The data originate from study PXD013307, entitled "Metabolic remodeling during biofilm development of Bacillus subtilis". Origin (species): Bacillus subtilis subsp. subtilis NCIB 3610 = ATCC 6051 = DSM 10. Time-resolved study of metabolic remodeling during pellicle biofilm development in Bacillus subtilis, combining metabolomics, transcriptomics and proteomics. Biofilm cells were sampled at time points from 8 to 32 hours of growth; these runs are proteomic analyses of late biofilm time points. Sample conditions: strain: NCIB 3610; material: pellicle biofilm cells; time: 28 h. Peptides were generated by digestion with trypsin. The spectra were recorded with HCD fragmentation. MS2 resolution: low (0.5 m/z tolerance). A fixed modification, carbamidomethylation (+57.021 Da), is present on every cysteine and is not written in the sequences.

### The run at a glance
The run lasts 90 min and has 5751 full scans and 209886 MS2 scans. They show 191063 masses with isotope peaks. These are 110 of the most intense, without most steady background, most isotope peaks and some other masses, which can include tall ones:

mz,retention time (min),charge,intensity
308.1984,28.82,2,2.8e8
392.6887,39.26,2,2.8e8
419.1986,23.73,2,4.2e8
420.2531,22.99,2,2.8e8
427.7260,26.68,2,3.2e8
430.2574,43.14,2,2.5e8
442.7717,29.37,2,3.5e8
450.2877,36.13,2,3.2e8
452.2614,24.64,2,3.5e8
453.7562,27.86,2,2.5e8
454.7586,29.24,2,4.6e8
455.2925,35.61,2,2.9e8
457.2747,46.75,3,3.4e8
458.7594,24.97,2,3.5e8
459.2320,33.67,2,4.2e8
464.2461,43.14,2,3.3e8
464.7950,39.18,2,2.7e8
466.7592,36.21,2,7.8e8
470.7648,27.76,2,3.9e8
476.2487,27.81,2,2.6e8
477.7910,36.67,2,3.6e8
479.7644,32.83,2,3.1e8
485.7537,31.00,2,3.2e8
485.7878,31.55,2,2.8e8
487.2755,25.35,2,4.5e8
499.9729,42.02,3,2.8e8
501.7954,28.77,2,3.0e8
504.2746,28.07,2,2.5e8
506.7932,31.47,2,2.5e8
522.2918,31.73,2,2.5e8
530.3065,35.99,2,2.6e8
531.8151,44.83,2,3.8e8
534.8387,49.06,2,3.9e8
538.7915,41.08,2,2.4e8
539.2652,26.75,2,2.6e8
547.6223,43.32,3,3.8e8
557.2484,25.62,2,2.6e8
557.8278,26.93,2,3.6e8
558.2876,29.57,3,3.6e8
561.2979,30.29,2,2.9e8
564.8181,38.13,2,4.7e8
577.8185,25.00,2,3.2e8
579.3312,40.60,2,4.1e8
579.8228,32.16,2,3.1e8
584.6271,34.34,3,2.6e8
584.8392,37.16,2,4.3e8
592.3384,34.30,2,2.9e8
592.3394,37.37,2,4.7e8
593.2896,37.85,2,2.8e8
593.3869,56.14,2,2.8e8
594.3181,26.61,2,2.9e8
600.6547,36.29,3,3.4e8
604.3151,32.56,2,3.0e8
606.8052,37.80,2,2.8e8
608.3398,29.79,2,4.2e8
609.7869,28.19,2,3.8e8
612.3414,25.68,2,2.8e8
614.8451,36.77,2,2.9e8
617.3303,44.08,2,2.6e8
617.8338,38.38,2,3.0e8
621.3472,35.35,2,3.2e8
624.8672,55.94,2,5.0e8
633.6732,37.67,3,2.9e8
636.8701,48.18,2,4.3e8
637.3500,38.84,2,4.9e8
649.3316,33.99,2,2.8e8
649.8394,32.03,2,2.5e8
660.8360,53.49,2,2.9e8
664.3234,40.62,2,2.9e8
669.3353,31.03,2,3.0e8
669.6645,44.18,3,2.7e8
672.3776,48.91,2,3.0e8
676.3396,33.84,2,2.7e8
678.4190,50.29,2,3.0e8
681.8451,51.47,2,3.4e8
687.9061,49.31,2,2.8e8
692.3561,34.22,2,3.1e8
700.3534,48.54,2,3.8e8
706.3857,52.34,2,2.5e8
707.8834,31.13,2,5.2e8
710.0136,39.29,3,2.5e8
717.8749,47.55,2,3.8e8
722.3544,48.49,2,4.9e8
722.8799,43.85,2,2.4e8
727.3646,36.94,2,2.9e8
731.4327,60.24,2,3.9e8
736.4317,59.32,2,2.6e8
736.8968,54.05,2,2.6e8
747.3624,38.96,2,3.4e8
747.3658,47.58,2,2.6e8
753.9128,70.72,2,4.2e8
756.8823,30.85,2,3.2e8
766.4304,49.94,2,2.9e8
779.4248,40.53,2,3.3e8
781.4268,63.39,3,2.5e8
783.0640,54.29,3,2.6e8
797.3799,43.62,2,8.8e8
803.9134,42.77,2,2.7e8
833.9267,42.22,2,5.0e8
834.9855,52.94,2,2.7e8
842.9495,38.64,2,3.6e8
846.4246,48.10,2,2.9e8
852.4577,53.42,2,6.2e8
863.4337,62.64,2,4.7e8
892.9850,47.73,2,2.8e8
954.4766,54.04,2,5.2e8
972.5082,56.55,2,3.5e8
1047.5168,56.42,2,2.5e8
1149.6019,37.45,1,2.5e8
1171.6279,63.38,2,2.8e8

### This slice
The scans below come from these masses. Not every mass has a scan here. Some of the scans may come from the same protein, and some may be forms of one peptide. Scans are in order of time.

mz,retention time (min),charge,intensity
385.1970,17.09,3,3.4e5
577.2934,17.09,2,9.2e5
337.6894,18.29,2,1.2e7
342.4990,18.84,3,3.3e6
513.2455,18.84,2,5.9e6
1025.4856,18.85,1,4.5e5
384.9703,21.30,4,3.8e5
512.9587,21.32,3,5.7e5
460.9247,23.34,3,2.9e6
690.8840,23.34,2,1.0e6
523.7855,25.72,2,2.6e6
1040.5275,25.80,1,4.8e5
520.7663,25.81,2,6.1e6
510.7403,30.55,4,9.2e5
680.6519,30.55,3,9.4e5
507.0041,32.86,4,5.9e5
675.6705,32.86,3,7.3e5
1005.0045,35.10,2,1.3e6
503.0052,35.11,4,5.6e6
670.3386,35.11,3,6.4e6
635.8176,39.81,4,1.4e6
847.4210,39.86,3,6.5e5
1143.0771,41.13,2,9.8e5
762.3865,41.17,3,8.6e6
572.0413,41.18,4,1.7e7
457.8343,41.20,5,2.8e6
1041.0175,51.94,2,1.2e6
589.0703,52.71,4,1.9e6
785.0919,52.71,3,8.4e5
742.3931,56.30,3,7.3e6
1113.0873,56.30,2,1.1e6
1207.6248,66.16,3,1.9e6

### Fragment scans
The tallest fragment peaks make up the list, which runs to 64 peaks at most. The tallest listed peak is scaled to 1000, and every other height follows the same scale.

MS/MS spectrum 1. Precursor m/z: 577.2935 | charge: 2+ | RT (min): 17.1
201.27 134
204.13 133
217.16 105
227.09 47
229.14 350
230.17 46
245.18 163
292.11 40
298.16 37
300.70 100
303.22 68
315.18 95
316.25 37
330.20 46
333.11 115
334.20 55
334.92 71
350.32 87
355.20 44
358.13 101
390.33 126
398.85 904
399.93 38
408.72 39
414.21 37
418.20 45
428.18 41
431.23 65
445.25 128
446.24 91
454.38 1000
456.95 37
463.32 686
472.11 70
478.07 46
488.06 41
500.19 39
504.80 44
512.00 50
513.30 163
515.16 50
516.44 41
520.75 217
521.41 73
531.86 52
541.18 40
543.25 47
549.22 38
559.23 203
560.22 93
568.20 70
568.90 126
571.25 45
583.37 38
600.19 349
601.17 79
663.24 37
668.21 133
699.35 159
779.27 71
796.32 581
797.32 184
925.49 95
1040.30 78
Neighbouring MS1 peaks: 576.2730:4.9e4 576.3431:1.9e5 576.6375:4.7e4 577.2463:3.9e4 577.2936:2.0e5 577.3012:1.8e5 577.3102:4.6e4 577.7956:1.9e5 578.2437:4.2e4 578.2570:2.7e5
Proposed peptide: LDEPVHCRK - secure
Protein: Putative aminopeptidase YhfE (yhfE, O07603)
Peaks accounted for:
454.38 → y7-H2O^2+
398.85 → y6^2+
463.32 → y3 or y7^2+
796.32 → y6
229.14 → b2
600.19 → y4
520.75 → y8^2+
797.32 → y6 isotope
699.35 → y5
445.25 → y3-H2O
358.13 → b3
300.70 → y4^2+
925.49 → y7
350.32 → y5^2+
601.17 → y4 isotope
303.22 → y2
330.20 → a3

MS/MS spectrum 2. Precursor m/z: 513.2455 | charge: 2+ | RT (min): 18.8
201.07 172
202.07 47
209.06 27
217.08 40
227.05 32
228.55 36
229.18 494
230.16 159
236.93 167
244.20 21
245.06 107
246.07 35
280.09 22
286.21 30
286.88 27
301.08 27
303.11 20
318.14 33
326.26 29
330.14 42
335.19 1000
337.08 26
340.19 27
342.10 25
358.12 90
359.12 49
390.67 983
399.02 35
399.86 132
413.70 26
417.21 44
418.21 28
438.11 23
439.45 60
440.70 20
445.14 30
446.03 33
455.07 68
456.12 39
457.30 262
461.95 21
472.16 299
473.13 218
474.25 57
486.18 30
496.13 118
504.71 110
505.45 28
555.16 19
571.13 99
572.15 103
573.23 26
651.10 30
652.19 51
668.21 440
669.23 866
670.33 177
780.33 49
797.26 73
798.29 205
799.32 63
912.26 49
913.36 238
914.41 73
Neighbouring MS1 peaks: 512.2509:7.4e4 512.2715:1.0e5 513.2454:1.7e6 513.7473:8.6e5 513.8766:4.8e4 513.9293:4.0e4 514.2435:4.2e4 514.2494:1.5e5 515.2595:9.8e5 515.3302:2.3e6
Relative to scan 1, this peptide measures about 128.10 Da lighter. The peaks in common include that scan's b2 and b3. Shifted by that mass: that scan's y4 to 472.16 (y3 here), y5 to 571.13 (y4 here), y6 to 668.21 (y5 here), y7 to 797.26 (y6 here).
Proposed peptide: LDEPVHCR - secure
Protein: Putative aminopeptidase YhfE (yhfE, O07603)
Peaks accounted for:
335.19 → y2
229.18 → b2
668.21 → y5
472.16 → y3
201.07 → a2
571.13 → y4
358.12 → b3
797.26 → y6
780.33 → y6-NH3
912.26 → y7
330.14 → a3
318.14 → y2-NH3
340.19 → b3-H2O

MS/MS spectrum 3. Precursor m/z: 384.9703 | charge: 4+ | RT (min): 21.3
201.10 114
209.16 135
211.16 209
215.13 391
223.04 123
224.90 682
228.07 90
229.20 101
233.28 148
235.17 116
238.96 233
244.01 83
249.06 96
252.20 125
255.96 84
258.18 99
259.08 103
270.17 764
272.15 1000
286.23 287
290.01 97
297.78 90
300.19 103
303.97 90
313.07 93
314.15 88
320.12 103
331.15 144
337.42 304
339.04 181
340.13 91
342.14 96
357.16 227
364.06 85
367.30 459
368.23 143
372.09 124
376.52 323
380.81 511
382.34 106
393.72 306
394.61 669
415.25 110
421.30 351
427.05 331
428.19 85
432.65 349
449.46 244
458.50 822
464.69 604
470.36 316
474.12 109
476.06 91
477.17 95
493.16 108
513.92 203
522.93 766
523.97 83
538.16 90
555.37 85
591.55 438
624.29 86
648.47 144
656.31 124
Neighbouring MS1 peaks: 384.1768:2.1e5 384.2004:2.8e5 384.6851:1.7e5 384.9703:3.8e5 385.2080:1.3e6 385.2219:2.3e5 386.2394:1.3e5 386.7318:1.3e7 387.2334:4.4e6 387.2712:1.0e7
Proposed peptide: KLNHEELTQLRR - secure
Protein: Putative phosphatase YhcW (yhcW, P54607)
Peaks accounted for:
458.50 → y7^2+
522.93 → y8^2+
380.81 → prec-H2O^4+
591.55 → y9^2+
432.65 → b7^2+ or y10^3+
376.52 → b6^2+
470.36 → y11^3+
393.72 → y6^2+
337.42 → y5^2+
648.47 → y10^2+
331.15 → y2
493.16 → b4

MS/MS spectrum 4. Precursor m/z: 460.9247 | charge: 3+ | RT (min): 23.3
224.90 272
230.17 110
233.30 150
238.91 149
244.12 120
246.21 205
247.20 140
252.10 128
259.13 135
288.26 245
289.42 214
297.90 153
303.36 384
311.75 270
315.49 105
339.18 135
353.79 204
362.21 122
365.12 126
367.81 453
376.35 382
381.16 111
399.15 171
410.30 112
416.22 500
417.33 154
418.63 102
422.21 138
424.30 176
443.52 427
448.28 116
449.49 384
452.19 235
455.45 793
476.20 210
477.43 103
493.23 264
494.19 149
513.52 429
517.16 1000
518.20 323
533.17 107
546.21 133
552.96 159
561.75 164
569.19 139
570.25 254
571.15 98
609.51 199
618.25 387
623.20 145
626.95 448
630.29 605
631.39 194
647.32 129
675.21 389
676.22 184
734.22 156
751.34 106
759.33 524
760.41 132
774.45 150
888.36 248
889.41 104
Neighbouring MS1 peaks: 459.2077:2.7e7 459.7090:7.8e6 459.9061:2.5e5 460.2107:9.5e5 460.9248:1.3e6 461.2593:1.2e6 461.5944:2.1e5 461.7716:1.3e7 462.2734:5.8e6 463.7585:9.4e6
Compared with scan 3, the neutral mass is about 156.10 Da lighter. The peaks in common include scan 3's b4 and b6^2+. Moved by the same mass, divided by the ion's charge: scan 3's y9^2+ to 513.52 (y8^2+ here), y10^2+ to 570.25 (y9^2+ here).
Proposed peptide: KLNHEELTQLR - secure
Protein: Putative phosphatase YhcW (yhcW, P54607)
Peaks accounted for:
517.16 → y4
630.29 → y5
759.33 → y6
416.22 → y3
626.95 → y10^2+
513.52 → y8^2+
376.35 → b6^2+
518.20 → y4 isotope
311.75 → b5^2+
493.23 → b4
570.25 → y9^2+
888.36 → y7
288.26 → y2
476.20 → b4-NH3
631.39 → y5 isotope
399.15 → y3-NH3
417.33 → y3 isotope
760.41 → y6 isotope
751.34 → b6
889.41 → y7 isotope

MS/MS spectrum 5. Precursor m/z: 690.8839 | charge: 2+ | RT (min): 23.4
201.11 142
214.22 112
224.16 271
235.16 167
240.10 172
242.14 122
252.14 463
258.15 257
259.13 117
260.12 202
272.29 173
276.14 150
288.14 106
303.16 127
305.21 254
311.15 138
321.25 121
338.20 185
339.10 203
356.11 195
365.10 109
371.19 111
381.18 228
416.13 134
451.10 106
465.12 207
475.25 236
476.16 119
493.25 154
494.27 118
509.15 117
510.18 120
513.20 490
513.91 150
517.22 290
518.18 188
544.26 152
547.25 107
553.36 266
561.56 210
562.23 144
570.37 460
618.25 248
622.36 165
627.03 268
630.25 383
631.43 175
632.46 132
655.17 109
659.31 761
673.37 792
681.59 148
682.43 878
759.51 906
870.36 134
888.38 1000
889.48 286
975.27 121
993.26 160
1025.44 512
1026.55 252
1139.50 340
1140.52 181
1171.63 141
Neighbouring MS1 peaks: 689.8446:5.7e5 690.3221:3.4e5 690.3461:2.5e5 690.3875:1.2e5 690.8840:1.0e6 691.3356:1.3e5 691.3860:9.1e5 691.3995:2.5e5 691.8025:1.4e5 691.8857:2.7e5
The same neutral mass as scan 4, in a different charge state and at about the same time. Shared peaks include that scan's y2, y3, y4, y5, y6, y7, y8^2+ and y9^2+.
Proposed peptide: KLNHEELTQLR - secure
Protein: Putative phosphatase YhcW (yhcW, P54607)
Peaks accounted for:
888.38 → y7
759.51 → y6
1025.44 → y8
513.20 → y8^2+
570.37 → y9^2+
630.25 → y5
1139.50 → y9
517.22 → y4
889.48 → y7 isotope
224.16 → b2-H2O
1026.55 → y8 isotope
475.25 → b4-H2O
465.12 → a4
339.10 → b3-NH3
356.11 → b3
338.20 → b3-H2O
1140.52 → y9 isotope
631.43 → y5 isotope
622.36 → b5
493.25 → b4
416.13 → y3
870.36 → y7-H2O
242.14 → b2
288.14 → y2

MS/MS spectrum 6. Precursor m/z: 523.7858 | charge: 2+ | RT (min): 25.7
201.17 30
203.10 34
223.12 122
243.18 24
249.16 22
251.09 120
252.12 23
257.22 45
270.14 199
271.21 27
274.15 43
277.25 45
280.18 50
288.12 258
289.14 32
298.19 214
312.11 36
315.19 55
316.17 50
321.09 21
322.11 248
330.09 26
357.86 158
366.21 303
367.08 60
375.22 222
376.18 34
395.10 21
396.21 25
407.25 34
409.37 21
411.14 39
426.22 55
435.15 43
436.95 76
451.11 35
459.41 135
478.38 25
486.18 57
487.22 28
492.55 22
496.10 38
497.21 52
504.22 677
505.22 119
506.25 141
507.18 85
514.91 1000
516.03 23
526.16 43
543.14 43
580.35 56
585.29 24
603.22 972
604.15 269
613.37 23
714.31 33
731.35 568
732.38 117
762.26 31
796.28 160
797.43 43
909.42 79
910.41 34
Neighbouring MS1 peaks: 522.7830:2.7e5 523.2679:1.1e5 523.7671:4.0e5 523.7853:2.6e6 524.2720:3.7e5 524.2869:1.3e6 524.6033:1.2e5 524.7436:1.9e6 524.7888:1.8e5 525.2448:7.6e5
Proposed peptide: EWKVETVR - secure
Protein: Putative aminopeptidase YhfE (yhfE, O07603)
Peaks accounted for:
514.91 → prec-H2O^2+
603.22 → y5
504.22 → y4
731.35 → y6
366.21 → y6^2+
604.15 → y5 isotope
288.12 → a2
375.22 → y3
298.19 → b2-H2O
459.41 → y7^2+
505.22 → y4 isotope
732.38 → y6 isotope
486.18 → y4-H2O
426.22 → b3-H2O
526.16 → b4-NH3
543.14 → b4
274.15 → y2
376.18 → y3 isotope
714.31 → y6-NH3
585.29 → y5-H2O

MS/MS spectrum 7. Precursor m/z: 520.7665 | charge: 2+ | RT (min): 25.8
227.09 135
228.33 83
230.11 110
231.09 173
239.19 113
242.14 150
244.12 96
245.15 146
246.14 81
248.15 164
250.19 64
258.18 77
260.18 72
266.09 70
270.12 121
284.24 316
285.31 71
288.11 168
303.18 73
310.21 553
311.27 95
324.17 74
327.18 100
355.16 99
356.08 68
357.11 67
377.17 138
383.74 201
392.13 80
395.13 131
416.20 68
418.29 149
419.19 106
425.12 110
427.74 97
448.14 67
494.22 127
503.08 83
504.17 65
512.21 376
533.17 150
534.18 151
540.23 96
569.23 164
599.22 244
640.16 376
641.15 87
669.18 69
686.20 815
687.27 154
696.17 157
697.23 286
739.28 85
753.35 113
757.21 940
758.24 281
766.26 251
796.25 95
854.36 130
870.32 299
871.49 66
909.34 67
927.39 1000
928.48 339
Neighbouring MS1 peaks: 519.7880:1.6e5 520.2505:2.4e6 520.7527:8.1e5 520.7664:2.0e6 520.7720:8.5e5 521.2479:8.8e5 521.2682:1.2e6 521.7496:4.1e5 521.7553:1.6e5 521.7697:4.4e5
Proposed peptide: IGLASSSDYK - secure
Protein: Putative phosphatase YhcW (yhcW, P54607)
Peaks accounted for:
927.39 → y9
757.21 → y7
686.20 → y6
310.21 → y2
928.48 → y9 isotope
284.24 → b3
870.32 → y8
758.24 → y7 isotope
599.22 → y5
687.27 → y6 isotope
494.22 → y4-H2O
425.12 → y3
327.18 → a4
355.16 → b4
739.28 → y7-H2O
266.09 → b3-H2O
669.18 → y6-NH3
909.34 → y9-H2O
871.49 → y8 isotope

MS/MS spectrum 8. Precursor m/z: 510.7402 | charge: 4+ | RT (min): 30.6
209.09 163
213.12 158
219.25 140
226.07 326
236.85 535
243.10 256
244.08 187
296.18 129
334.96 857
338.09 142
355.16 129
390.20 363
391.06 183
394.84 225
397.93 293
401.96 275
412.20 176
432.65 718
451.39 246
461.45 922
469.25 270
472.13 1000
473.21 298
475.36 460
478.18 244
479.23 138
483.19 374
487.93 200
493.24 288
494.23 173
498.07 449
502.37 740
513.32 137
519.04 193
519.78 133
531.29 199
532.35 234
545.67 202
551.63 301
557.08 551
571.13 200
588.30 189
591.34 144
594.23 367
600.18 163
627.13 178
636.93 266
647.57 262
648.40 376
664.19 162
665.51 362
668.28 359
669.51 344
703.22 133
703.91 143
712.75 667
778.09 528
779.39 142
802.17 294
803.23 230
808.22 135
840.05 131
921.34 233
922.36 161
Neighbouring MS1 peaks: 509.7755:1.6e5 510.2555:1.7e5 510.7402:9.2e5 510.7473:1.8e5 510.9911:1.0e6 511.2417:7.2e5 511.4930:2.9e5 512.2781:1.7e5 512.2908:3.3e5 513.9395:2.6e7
Relative to scan 2, this peptide measures about 1014.46 Da heavier. The peaks in common include that scan's y2, y3, y4 and y5.
Proposed peptide: NQENMEIRLDEPVHCR - secure
Protein: Putative aminopeptidase YhfE (yhfE, O07603)
Peaks accounted for:
472.13 → y3
334.96 → y2
712.75 → y11^2+
557.08 → y13^3+
236.85 → y3^2+
778.09 → y12^2+
475.36 → y11^3+
668.28 → y5
473.21 → y3 isotope
243.10 → b2
571.13 → y4
600.18 → b5-NH3 or y14^3+
591.34 → y9^2+
779.39 → y6-H2O
513.32 → y8^2+
355.16 → b3-NH3

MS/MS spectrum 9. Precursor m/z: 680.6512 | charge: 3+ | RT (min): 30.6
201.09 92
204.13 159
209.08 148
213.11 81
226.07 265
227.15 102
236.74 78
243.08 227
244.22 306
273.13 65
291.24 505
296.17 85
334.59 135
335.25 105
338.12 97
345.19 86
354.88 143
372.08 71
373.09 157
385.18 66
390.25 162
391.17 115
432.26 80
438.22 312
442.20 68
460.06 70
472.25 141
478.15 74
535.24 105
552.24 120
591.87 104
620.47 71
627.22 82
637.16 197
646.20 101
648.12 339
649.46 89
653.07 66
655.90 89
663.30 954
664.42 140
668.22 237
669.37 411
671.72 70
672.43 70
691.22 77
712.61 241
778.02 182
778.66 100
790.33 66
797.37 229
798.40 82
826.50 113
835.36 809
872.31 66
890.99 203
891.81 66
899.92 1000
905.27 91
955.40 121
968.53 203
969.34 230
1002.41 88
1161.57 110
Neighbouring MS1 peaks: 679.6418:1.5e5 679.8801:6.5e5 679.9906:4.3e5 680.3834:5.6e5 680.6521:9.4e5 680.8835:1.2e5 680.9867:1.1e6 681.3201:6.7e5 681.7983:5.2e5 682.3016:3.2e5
Same neutral mass as scan 8, at another charge and at about the same time. Shared peaks include scan 8's b2, y2, y3, y3^2+, y5, y11^2+ and y12^2+.
Proposed peptide: NQENMEIRLDEPVHCR - secure
Protein: Putative aminopeptidase YhfE (yhfE, O07603)
Peaks accounted for:
899.92 → y14^2+
835.36 → y13^2+
648.12 → y10^2+
226.07 → b2-NH3
712.61 → y11^2+
668.22 → y5
797.37 → y6
243.08 → b2
778.02 → y12^2+
472.25 → y3
335.25 → y2
798.40 → y6 isotope
432.26 → y10^3+
236.74 → y3^2+
372.08 → b3

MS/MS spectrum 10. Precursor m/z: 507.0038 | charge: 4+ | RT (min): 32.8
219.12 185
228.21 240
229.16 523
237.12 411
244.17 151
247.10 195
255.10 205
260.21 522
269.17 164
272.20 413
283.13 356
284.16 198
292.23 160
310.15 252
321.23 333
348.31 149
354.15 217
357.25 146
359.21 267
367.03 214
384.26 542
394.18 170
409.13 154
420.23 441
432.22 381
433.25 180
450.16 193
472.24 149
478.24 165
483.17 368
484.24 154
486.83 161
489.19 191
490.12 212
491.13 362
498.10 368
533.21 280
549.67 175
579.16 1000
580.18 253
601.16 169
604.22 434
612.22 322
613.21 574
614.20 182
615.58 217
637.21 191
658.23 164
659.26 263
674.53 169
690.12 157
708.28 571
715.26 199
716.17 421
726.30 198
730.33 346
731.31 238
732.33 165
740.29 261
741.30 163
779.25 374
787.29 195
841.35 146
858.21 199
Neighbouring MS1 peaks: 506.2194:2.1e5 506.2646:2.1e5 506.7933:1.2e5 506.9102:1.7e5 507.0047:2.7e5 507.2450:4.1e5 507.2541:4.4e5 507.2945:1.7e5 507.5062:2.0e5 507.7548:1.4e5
Proposed peptide: M[+15.9949]YTGTILMHQTSVHVYK - favoured or MYTGTILM[+15.9949]HQTSVHVYK - outside chance
Positional isomers that this scan does not fully resolve.
Protein: Putative aminopeptidase YhfE (yhfE, O07603)
Peaks accounted for (top candidate):
384.26 → a3
779.25 → y13^2+
283.13 → a2
321.23 → y8^3+
740.29 → b13^2+
310.15 → y2
615.58 → y10^2+
367.03 → y9^3+ or y6^2+
394.18 → b3-H2O
409.13 → y3

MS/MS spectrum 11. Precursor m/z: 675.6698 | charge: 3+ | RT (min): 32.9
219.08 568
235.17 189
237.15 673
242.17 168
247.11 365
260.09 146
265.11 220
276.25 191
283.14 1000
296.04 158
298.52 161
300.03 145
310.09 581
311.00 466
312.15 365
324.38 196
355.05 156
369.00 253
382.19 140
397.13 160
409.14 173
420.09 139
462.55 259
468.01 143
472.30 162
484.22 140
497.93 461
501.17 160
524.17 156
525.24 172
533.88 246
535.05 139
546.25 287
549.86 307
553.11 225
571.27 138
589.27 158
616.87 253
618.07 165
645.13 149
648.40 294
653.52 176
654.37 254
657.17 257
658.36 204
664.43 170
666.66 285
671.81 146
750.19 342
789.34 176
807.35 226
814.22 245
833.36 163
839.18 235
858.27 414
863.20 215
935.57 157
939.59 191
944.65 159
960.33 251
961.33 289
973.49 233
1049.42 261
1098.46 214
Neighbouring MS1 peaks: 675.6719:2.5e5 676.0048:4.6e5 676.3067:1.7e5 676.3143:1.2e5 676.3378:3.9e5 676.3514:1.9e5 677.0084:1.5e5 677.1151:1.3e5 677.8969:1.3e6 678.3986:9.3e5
Proposed peptide: M[+15.9949]YTGTILMHQTSVHVYK - secure
Protein: Putative aminopeptidase YhfE (yhfE, O07603)
Peaks accounted for:
283.14 → a2
310.09 → y2
858.27 → b15^2+ or y15^2+
549.86 → y9^2+
961.33 → y8
546.25 → y4
807.35 → y14^2+
1098.46 → y9
939.59 → y16^2+
409.14 → y3
833.36 → y7
645.13 → y5
671.81 → y11^2+

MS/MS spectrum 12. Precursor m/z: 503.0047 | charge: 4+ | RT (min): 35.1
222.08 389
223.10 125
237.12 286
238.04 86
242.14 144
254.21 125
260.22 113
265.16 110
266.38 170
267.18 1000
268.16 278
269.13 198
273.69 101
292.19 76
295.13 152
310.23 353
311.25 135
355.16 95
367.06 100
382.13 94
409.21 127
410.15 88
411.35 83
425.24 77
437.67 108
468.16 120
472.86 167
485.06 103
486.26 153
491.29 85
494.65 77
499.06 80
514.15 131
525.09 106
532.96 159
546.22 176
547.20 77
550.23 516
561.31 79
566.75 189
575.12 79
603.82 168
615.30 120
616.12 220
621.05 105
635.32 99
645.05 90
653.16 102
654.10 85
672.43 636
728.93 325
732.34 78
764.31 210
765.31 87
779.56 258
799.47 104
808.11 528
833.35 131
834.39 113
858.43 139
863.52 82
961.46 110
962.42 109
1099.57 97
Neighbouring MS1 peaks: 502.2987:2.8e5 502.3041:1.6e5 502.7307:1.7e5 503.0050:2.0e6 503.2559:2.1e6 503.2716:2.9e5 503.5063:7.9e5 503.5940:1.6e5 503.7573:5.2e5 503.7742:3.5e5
Compared with scan 11, the neutral mass is about 16.00 Da lighter. Recurring here: scan 11's y2, y3, y4, y7, y8 and y9^2+.
Proposed peptide: MYTGTILMHQTSVHVYK - secure
Protein: Putative aminopeptidase YhfE (yhfE, O07603)
Peaks accounted for:
267.18 → a2
550.23 → y9^2+
310.23 → y2
546.22 → y4
486.26 → y12^3+
295.13 → b2
858.43 → y15^2+
833.35 → y7
409.21 → y3
615.30 → y10^2+
961.46 → y8
525.09 → b9^2+
273.69 → y4^2+
367.06 → y9^3+ or y6^2+
425.24 → a4
547.20 → y4 isotope
292.19 → y2-H2O

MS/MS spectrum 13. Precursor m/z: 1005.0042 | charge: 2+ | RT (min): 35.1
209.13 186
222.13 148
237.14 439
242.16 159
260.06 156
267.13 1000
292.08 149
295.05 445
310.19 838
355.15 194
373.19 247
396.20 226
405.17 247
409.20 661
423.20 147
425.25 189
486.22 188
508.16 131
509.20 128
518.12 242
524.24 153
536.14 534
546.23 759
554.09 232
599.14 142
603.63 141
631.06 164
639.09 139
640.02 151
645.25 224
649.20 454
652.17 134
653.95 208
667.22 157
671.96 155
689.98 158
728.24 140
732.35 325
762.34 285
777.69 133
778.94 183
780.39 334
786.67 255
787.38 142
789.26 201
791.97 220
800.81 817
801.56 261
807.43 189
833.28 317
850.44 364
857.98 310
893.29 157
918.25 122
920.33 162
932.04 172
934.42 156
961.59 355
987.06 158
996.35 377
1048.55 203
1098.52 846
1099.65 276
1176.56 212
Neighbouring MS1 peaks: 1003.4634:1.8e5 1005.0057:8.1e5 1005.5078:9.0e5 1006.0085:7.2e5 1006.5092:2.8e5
The same neutral mass as scan 12, at another charge and at about the same time. Recurring here: scan 12's b2, y2, y3, y4, y7, y8 and y15^2+.
Proposed peptide: MYTGTILMHQTSVHVYK - secure
Protein: Putative aminopeptidase YhfE (yhfE, O07603)
Peaks accounted for:
267.13 → a2
1098.52 → y9
310.19 → y2
800.81 → b14^2+
546.23 → y4
409.20 → y3
536.14 → b5-H2O
649.20 → b6-H2O
295.05 → b2
996.35 → prec-H2O^2+
850.44 → b15^2+
961.59 → y8
780.39 → b7
732.35 → y6
833.28 → y7
857.98 → y15^2+
762.34 → b7-H2O
1099.65 → y9 isotope
554.09 → b5
396.20 → b3
645.25 → y5
1176.56 → b10
1048.55 → b9
807.43 → y14^2+
778.94 → y13^2+
932.04 → b16^2+
667.22 → b6
893.29 → b8-H2O
671.96 → y11^2+
292.08 → y2-H2O

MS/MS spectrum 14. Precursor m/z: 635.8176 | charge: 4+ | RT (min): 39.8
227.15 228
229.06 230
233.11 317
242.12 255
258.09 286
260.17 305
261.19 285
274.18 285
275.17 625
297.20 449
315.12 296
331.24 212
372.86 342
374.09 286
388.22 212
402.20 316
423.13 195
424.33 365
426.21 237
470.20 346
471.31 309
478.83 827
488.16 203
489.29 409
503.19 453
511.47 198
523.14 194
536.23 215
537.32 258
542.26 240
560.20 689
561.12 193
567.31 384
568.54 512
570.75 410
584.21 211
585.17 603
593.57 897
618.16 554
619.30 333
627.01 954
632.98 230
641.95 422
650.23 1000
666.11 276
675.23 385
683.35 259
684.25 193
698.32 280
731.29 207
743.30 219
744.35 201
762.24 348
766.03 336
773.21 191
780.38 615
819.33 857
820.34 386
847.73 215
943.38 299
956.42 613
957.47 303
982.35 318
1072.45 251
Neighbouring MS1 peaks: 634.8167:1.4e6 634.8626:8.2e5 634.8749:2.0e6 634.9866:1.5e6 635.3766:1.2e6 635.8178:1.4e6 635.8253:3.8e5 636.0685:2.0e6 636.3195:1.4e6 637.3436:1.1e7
Proposed peptide: HHIDYKLDIYPYYGSDASAAIK - secure
Protein: Putative aminopeptidase YhfE (yhfE, O07603)
Peaks accounted for:
819.33 → y9
560.20 → y6
275.17 → b2
780.38 → b12^2+
503.19 → b4
489.29 → y5
820.34 → y9 isotope
675.23 → y7
762.24 → y8
982.35 → y10
402.20 → y4
260.17 → y2
698.32 → b11^2+
666.11 → b5
242.12 → y2-H2O
542.26 → y6-H2O
388.22 → b3
331.24 → y3
561.12 → y6 isotope

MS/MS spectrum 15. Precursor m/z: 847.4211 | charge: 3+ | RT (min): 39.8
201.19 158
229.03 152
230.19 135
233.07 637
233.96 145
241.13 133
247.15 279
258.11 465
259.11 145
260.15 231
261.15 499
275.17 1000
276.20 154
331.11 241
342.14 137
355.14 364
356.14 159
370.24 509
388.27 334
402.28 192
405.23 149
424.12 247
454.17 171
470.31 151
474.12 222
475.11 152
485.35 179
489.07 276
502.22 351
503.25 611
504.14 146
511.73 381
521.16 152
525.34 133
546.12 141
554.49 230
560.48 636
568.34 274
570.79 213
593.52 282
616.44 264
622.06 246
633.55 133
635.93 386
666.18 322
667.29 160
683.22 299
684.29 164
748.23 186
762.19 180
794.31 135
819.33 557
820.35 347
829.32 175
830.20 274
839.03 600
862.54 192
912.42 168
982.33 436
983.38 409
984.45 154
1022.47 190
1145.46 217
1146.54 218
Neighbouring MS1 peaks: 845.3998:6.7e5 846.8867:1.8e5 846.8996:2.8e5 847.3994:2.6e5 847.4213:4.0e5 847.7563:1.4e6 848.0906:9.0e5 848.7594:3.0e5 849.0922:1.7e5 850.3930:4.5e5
Same neutral mass as scan 14, at another charge and at about the same time. The peaks in common include that scan's y2, y3, y4, y5, y6, y8, y9 and y10.
Proposed peptide: HHIDYKLDIYPYYGSDASAAIK - secure
Protein: Putative aminopeptidase YhfE (yhfE, O07603)
Peaks accounted for:
275.17 → b2
560.48 → y6
503.25 → b4
819.33 → y9
370.24 → b3-H2O
982.33 → y10
511.73 → b8^2+
820.35 → y9 isotope
388.27 → b3
666.18 → b5
247.15 → a2
489.07 → y5
568.34 → b9^2+
622.06 → y12^2+
331.11 → y3
260.15 → y2
1145.46 → y11
402.28 → y4
1022.47 → b8
762.19 → y8
454.17 → b7^2+
667.29 → b5 isotope
504.14 → b4 isotope
794.31 → b6

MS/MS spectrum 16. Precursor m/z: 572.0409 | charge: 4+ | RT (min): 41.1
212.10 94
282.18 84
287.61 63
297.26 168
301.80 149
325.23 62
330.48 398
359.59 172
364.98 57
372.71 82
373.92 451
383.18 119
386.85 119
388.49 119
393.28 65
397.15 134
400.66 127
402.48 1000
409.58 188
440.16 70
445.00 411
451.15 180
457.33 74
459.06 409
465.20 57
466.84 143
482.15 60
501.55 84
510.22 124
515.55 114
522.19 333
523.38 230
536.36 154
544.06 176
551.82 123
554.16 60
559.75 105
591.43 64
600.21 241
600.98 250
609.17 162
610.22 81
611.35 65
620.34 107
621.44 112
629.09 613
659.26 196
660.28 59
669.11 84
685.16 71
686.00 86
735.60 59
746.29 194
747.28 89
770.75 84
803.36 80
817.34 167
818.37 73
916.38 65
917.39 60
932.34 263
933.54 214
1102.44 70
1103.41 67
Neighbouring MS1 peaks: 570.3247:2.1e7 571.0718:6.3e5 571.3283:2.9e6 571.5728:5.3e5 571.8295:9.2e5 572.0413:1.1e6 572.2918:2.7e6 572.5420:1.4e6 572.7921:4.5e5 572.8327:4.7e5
Proposed peptide: SGHDIVHGLIGPGIDASHAFER - secure
Protein: Putative aminopeptidase YhfE (yhfE, O07603)
Peaks accounted for:
402.48 → b8^2+
629.09 → y12^2+
373.92 → b7^2+ or y6^2+
459.06 → b9^2+
330.48 → y5^2+
522.19 → y4
932.34 → y8
600.21 → y11^2+
659.26 → y5
746.29 → y6 or b7
451.15 → y3
544.06 → b11^2+
817.34 → y7
609.17 → b6
466.84 → y8^2+
397.15 → b4
510.22 → b5
551.82 → y10^2+
559.75 → y16^3+
770.75 → y15^2+ or b16^2+
282.18 → b3
610.22 → b6 isotope
803.36 → b8
457.33 → y13^3+
818.37 → y7 isotope
685.16 → y13^2+
1102.44 → y10
916.38 → b9
482.15 → a5
660.28 → y5 isotope

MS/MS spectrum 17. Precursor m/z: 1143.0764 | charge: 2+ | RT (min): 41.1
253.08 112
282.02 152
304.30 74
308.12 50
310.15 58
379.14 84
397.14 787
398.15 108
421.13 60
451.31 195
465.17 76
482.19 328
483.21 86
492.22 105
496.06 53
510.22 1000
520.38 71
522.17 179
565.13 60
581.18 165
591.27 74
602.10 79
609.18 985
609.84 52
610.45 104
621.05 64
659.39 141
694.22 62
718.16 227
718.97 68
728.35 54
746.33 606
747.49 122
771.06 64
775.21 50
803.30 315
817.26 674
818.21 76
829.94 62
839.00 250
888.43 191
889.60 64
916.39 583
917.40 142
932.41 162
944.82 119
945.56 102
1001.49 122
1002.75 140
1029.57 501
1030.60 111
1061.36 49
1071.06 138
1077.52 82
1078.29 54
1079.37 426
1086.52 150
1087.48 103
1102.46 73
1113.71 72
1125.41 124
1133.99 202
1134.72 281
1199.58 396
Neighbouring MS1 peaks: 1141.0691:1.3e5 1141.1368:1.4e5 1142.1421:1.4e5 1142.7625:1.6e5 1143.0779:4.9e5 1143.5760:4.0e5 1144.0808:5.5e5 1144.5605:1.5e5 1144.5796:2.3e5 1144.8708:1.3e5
The same neutral mass as scan 16, in a different charge state and at about the same time. Shared peaks include scan 16's b8, b9, y3, y4, y5, y7, y8 and y10.
Proposed peptide: SGHDIVHGLIGPGIDASHAFER - secure
Protein: Putative aminopeptidase YhfE (yhfE, O07603)
Peaks accounted for:
510.22 → b5
609.18 → b6
397.14 → b4
817.26 → y7
746.33 → y6 or b7
916.39 → b9
1029.57 → b10
1199.58 → y11
482.19 → a5
803.30 → b8
839.00 → y16^2+
1133.99 → prec-H2O^2+
451.31 → y3
888.43 → a9 or y17^2+
522.17 → y4
581.18 → a6
932.41 → y8
282.02 → b3
1086.52 → b11
917.40 → b9 isotope
659.39 → y5
1002.75 → y19^2+
1071.06 → y20^2+
1001.49 → a10
1030.60 → b10 isotope
398.15 → b4 isotope
492.22 → b5-H2O
1087.48 → b11 isotope
379.14 → b4-H2O
818.21 → y7 isotope
591.27 → b6-H2O
304.30 → y2
1102.46 → y10
829.94 → y16-H2O^2+
775.21 → a8

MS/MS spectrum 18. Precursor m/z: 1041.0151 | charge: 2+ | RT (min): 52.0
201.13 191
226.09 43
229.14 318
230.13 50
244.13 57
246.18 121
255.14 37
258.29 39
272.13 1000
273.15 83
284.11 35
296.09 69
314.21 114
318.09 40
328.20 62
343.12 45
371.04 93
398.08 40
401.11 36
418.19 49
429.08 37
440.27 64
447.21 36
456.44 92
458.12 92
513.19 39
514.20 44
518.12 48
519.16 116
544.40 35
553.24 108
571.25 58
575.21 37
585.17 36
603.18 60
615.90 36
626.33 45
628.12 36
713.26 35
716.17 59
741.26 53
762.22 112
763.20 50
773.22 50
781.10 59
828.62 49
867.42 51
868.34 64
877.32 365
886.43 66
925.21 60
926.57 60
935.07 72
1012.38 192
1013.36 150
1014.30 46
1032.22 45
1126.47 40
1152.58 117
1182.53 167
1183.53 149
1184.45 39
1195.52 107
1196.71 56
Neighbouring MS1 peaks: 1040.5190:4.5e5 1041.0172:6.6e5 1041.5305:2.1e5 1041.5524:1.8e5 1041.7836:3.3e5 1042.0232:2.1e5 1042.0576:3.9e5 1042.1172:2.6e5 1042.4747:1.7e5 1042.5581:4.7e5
Proposed peptide: KDTEELGIGVGDFVSFDPR - probable
Protein: Putative aminopeptidase YhfE (yhfE, O07603)
Peaks accounted for:
272.13 → y2
1195.52 → y11
886.43 → b8
868.34 → b8-H2O
328.20 → b3-NH3
716.17 → b6
244.13 → b2
1196.71 → y11 isotope
867.42 → y7
773.22 → b7
226.09 → b2-H2O
255.14 → y2-NH3
575.21 → a5
585.17 → b5-H2O

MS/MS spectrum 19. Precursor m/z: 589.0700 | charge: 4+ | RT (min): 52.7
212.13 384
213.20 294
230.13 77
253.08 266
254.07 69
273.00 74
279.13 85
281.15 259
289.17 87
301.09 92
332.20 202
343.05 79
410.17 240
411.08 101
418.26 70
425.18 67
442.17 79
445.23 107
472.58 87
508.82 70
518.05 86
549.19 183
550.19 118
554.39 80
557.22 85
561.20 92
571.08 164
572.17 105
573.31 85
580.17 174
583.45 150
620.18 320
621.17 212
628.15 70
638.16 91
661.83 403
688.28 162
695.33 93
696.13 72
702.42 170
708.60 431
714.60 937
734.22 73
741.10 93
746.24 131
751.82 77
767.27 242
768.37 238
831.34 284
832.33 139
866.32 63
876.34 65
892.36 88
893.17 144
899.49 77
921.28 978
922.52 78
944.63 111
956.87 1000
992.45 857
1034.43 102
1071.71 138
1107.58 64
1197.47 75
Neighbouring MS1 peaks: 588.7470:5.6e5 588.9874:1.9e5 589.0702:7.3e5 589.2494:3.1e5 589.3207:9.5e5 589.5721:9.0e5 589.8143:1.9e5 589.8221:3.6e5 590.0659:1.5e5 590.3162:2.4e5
Proposed peptide: VIGTAAGFRPFEYLEEQIGKK - secure
Protein: Putative phosphatase YhcW (yhcW, P54607)
Peaks accounted for:
956.87 → y16^2+
921.28 → y15^2+
714.60 → y19^3+
992.45 → y17^2+
661.83 → y17^3+
831.34 → y7
332.20 → y3
702.42 → y6
832.33 → y7 isotope
944.63 → y8
445.23 → y4
741.10 → y12^2+
638.16 → y16^3+
892.36 → y14^2+
554.39 → y9^2+
442.17 → b5
1107.58 → y9

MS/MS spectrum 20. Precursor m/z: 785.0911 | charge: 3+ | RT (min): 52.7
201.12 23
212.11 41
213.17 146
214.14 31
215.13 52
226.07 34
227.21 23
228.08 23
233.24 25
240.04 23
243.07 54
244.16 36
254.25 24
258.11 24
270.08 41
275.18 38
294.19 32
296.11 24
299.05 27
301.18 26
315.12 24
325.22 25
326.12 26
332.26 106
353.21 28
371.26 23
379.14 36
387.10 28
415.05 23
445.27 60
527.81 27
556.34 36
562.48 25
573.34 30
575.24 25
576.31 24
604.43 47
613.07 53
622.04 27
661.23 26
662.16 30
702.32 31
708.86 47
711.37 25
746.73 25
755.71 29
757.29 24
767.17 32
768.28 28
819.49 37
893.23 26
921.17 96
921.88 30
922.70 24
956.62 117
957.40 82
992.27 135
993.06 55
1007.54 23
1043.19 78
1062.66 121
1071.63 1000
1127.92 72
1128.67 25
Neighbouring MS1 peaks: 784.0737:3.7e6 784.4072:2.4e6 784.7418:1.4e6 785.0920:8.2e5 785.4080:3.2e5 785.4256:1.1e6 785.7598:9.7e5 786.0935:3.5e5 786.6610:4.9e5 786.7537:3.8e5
Same neutral mass as scan 19, at another charge and at about the same time. The peaks in common include that scan's y3, y4, y6, y15^2+, y16^2+ and y17^2+.
Proposed peptide: VIGTAAGFRPFEYLEEQIGKK - secure
Protein: Putative phosphatase YhcW (yhcW, P54607)
Peaks accounted for:
213.17 → b2
992.27 → y17^2+
956.62 → y16^2+
332.26 → y3
921.17 → y15^2+
445.27 → y4
270.08 → b3
275.18 → y2
556.34 → y5-NH3
702.32 → y6
573.34 → y5
353.21 → b4-H2O
258.11 → y2-NH3
371.26 → b4

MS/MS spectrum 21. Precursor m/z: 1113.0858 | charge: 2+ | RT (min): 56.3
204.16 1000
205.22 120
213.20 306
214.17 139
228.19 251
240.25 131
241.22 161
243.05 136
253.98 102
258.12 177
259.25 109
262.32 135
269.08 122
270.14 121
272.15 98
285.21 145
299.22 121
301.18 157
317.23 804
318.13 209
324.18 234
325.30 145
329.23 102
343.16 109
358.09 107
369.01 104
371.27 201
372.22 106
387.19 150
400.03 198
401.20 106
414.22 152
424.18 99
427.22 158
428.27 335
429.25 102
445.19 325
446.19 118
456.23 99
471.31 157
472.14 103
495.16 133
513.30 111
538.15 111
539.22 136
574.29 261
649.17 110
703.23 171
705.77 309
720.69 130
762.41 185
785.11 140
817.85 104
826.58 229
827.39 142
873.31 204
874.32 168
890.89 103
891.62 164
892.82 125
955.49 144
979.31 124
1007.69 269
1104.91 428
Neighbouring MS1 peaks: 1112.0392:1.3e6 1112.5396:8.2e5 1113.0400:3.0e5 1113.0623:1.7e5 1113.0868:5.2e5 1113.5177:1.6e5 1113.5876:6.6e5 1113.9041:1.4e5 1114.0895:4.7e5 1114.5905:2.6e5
Relative to scan 19, this peptide measures about 128.09 Da lighter. Moved by the same mass: scan 19's y3 to 204.16 (y2 here), y4 to 317.23 (y3 here), y6 to 574.29 (y5 here), y7 to 703.23 (y6 here).
Proposed peptide: VIGTAAGFRPFEYLEEQIGK - secure
Protein: Putative phosphatase YhcW (yhcW, P54607)
Peaks accounted for:
204.16 → y2
317.23 → y3
1104.91 → prec-NH3^2+
428.27 → y4-NH3
445.19 → y4
213.20 → b2
574.29 → y5
371.27 → b4
703.23 → y6
427.22 → y4-H2O
414.22 → a5
270.14 → b3
299.22 → y3-H2O
446.19 → y4 isotope
513.30 → b6
343.16 → a4
429.25 → y4-NH3 isotope
424.18 → b5-H2O

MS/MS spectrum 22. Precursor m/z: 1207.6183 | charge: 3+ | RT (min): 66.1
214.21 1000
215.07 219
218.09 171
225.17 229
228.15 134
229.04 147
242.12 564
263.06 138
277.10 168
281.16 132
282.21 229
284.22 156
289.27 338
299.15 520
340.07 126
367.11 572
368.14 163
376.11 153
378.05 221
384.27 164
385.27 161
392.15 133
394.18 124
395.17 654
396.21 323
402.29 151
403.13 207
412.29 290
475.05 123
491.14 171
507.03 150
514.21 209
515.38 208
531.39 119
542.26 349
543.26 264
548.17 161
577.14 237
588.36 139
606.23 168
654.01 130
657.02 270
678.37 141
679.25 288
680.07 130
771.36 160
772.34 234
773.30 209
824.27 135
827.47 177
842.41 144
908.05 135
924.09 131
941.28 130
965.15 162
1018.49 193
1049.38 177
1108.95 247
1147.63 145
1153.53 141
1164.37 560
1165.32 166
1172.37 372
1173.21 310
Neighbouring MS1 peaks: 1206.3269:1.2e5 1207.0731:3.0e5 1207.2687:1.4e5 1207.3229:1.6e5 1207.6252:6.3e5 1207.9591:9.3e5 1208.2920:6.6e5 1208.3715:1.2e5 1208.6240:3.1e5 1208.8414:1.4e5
Proposed peptide: QIGLFDDFEVIQTADDVEEVKPN[+0.9840]PELYLLAAK - uncertain or QIGLFDDFEVIQTADDVEEVKPNPELYLLAAK as its M+1 isotope - outside chance
A deamidated peptide is hard to tell from a heavier isotope of the unmodified one.
Protein: Putative phosphatase YhcW (yhcW, P54607), if the peptide is right
Peaks accounted for (top candidate):
214.21 → a2
395.17 → b7^2+ or b4-NH3
242.12 → b2
299.15 → b3
1172.37 → y21^2+
542.26 → b5-NH3
289.27 → y3
412.29 → b4
772.34 → b7-NH3
225.17 → b2-NH3
515.38 → y5
1018.49 → b18^2+
218.09 → y2
384.27 → y4-H2O or a4
965.15 → y17^2+
771.36 → b7-H2O
402.29 → y4
678.37 → y6
281.16 → b3-H2O

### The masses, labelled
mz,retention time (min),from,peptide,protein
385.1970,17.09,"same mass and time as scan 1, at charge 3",LDEPVHCRK,yhfE
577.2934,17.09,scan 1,LDEPVHCRK,yhfE
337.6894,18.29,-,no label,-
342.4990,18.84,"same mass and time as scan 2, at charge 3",LDEPVHCR,yhfE
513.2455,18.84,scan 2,LDEPVHCR,yhfE
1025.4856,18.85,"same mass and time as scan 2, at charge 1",LDEPVHCR,yhfE
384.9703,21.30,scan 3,KLNHEELTQLRR,yhcW
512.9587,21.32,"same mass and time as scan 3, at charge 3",KLNHEELTQLRR,yhcW
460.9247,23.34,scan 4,KLNHEELTQLR,yhcW
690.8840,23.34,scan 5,KLNHEELTQLR,yhcW
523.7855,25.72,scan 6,EWKVETVR,yhfE
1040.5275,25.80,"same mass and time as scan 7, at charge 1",IGLASSSDYK,yhcW
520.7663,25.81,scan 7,IGLASSSDYK,yhcW
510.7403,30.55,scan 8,NQENMEIRLDEPVHCR,yhfE
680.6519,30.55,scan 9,NQENMEIRLDEPVHCR,yhfE
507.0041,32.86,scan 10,M[+15.9949]YTGTILMHQTSVHVYK (site uncertain),yhfE
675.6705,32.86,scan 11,M[+15.9949]YTGTILMHQTSVHVYK,yhfE
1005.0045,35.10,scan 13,MYTGTILMHQTSVHVYK,yhfE
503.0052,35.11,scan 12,MYTGTILMHQTSVHVYK,yhfE
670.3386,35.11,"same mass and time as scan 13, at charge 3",MYTGTILMHQTSVHVYK,yhfE
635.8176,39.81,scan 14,HHIDYKLDIYPYYGSDASAAIK,yhfE
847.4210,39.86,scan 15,HHIDYKLDIYPYYGSDASAAIK,yhfE
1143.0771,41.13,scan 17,SGHDIVHGLIGPGIDASHAFER,yhfE
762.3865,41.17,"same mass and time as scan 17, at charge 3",SGHDIVHGLIGPGIDASHAFER,yhfE
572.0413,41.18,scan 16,SGHDIVHGLIGPGIDASHAFER,yhfE
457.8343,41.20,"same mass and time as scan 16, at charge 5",SGHDIVHGLIGPGIDASHAFER,yhfE
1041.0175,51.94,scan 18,KDTEELGIGVGDFVSFDPR,yhfE
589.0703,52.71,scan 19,VIGTAAGFRPFEYLEEQIGKK,yhcW
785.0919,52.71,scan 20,VIGTAAGFRPFEYLEEQIGKK,yhcW
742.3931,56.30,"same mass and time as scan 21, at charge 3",VIGTAAGFRPFEYLEEQIGK,yhcW
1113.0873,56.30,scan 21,VIGTAAGFRPFEYLEEQIGK,yhcW
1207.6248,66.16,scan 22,QIGLFDDFEVIQTADDVEEVKPN[+0.9840]PELYLLAAK (only a guess),"yhcW, if the peptide is right"

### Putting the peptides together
- Scans 1, 2, 6, 8, 9, 10, 11, 12, 13, 14, 15, 16, 17 and 18: 8 peptides of Putative aminopeptidase YhfE (yhfE, O07603). These scans cover residues 37-44, 112-128, 136-170 and 281-324 of its 346 residues.
- Scans 3, 4, 5, 7, 19, 20 and 21: 5 peptides of Putative phosphatase YhcW (yhcW, P54607). These scans cover residues 43-74 and 104-113 of its 220 residues. Scan 22 may belong here too.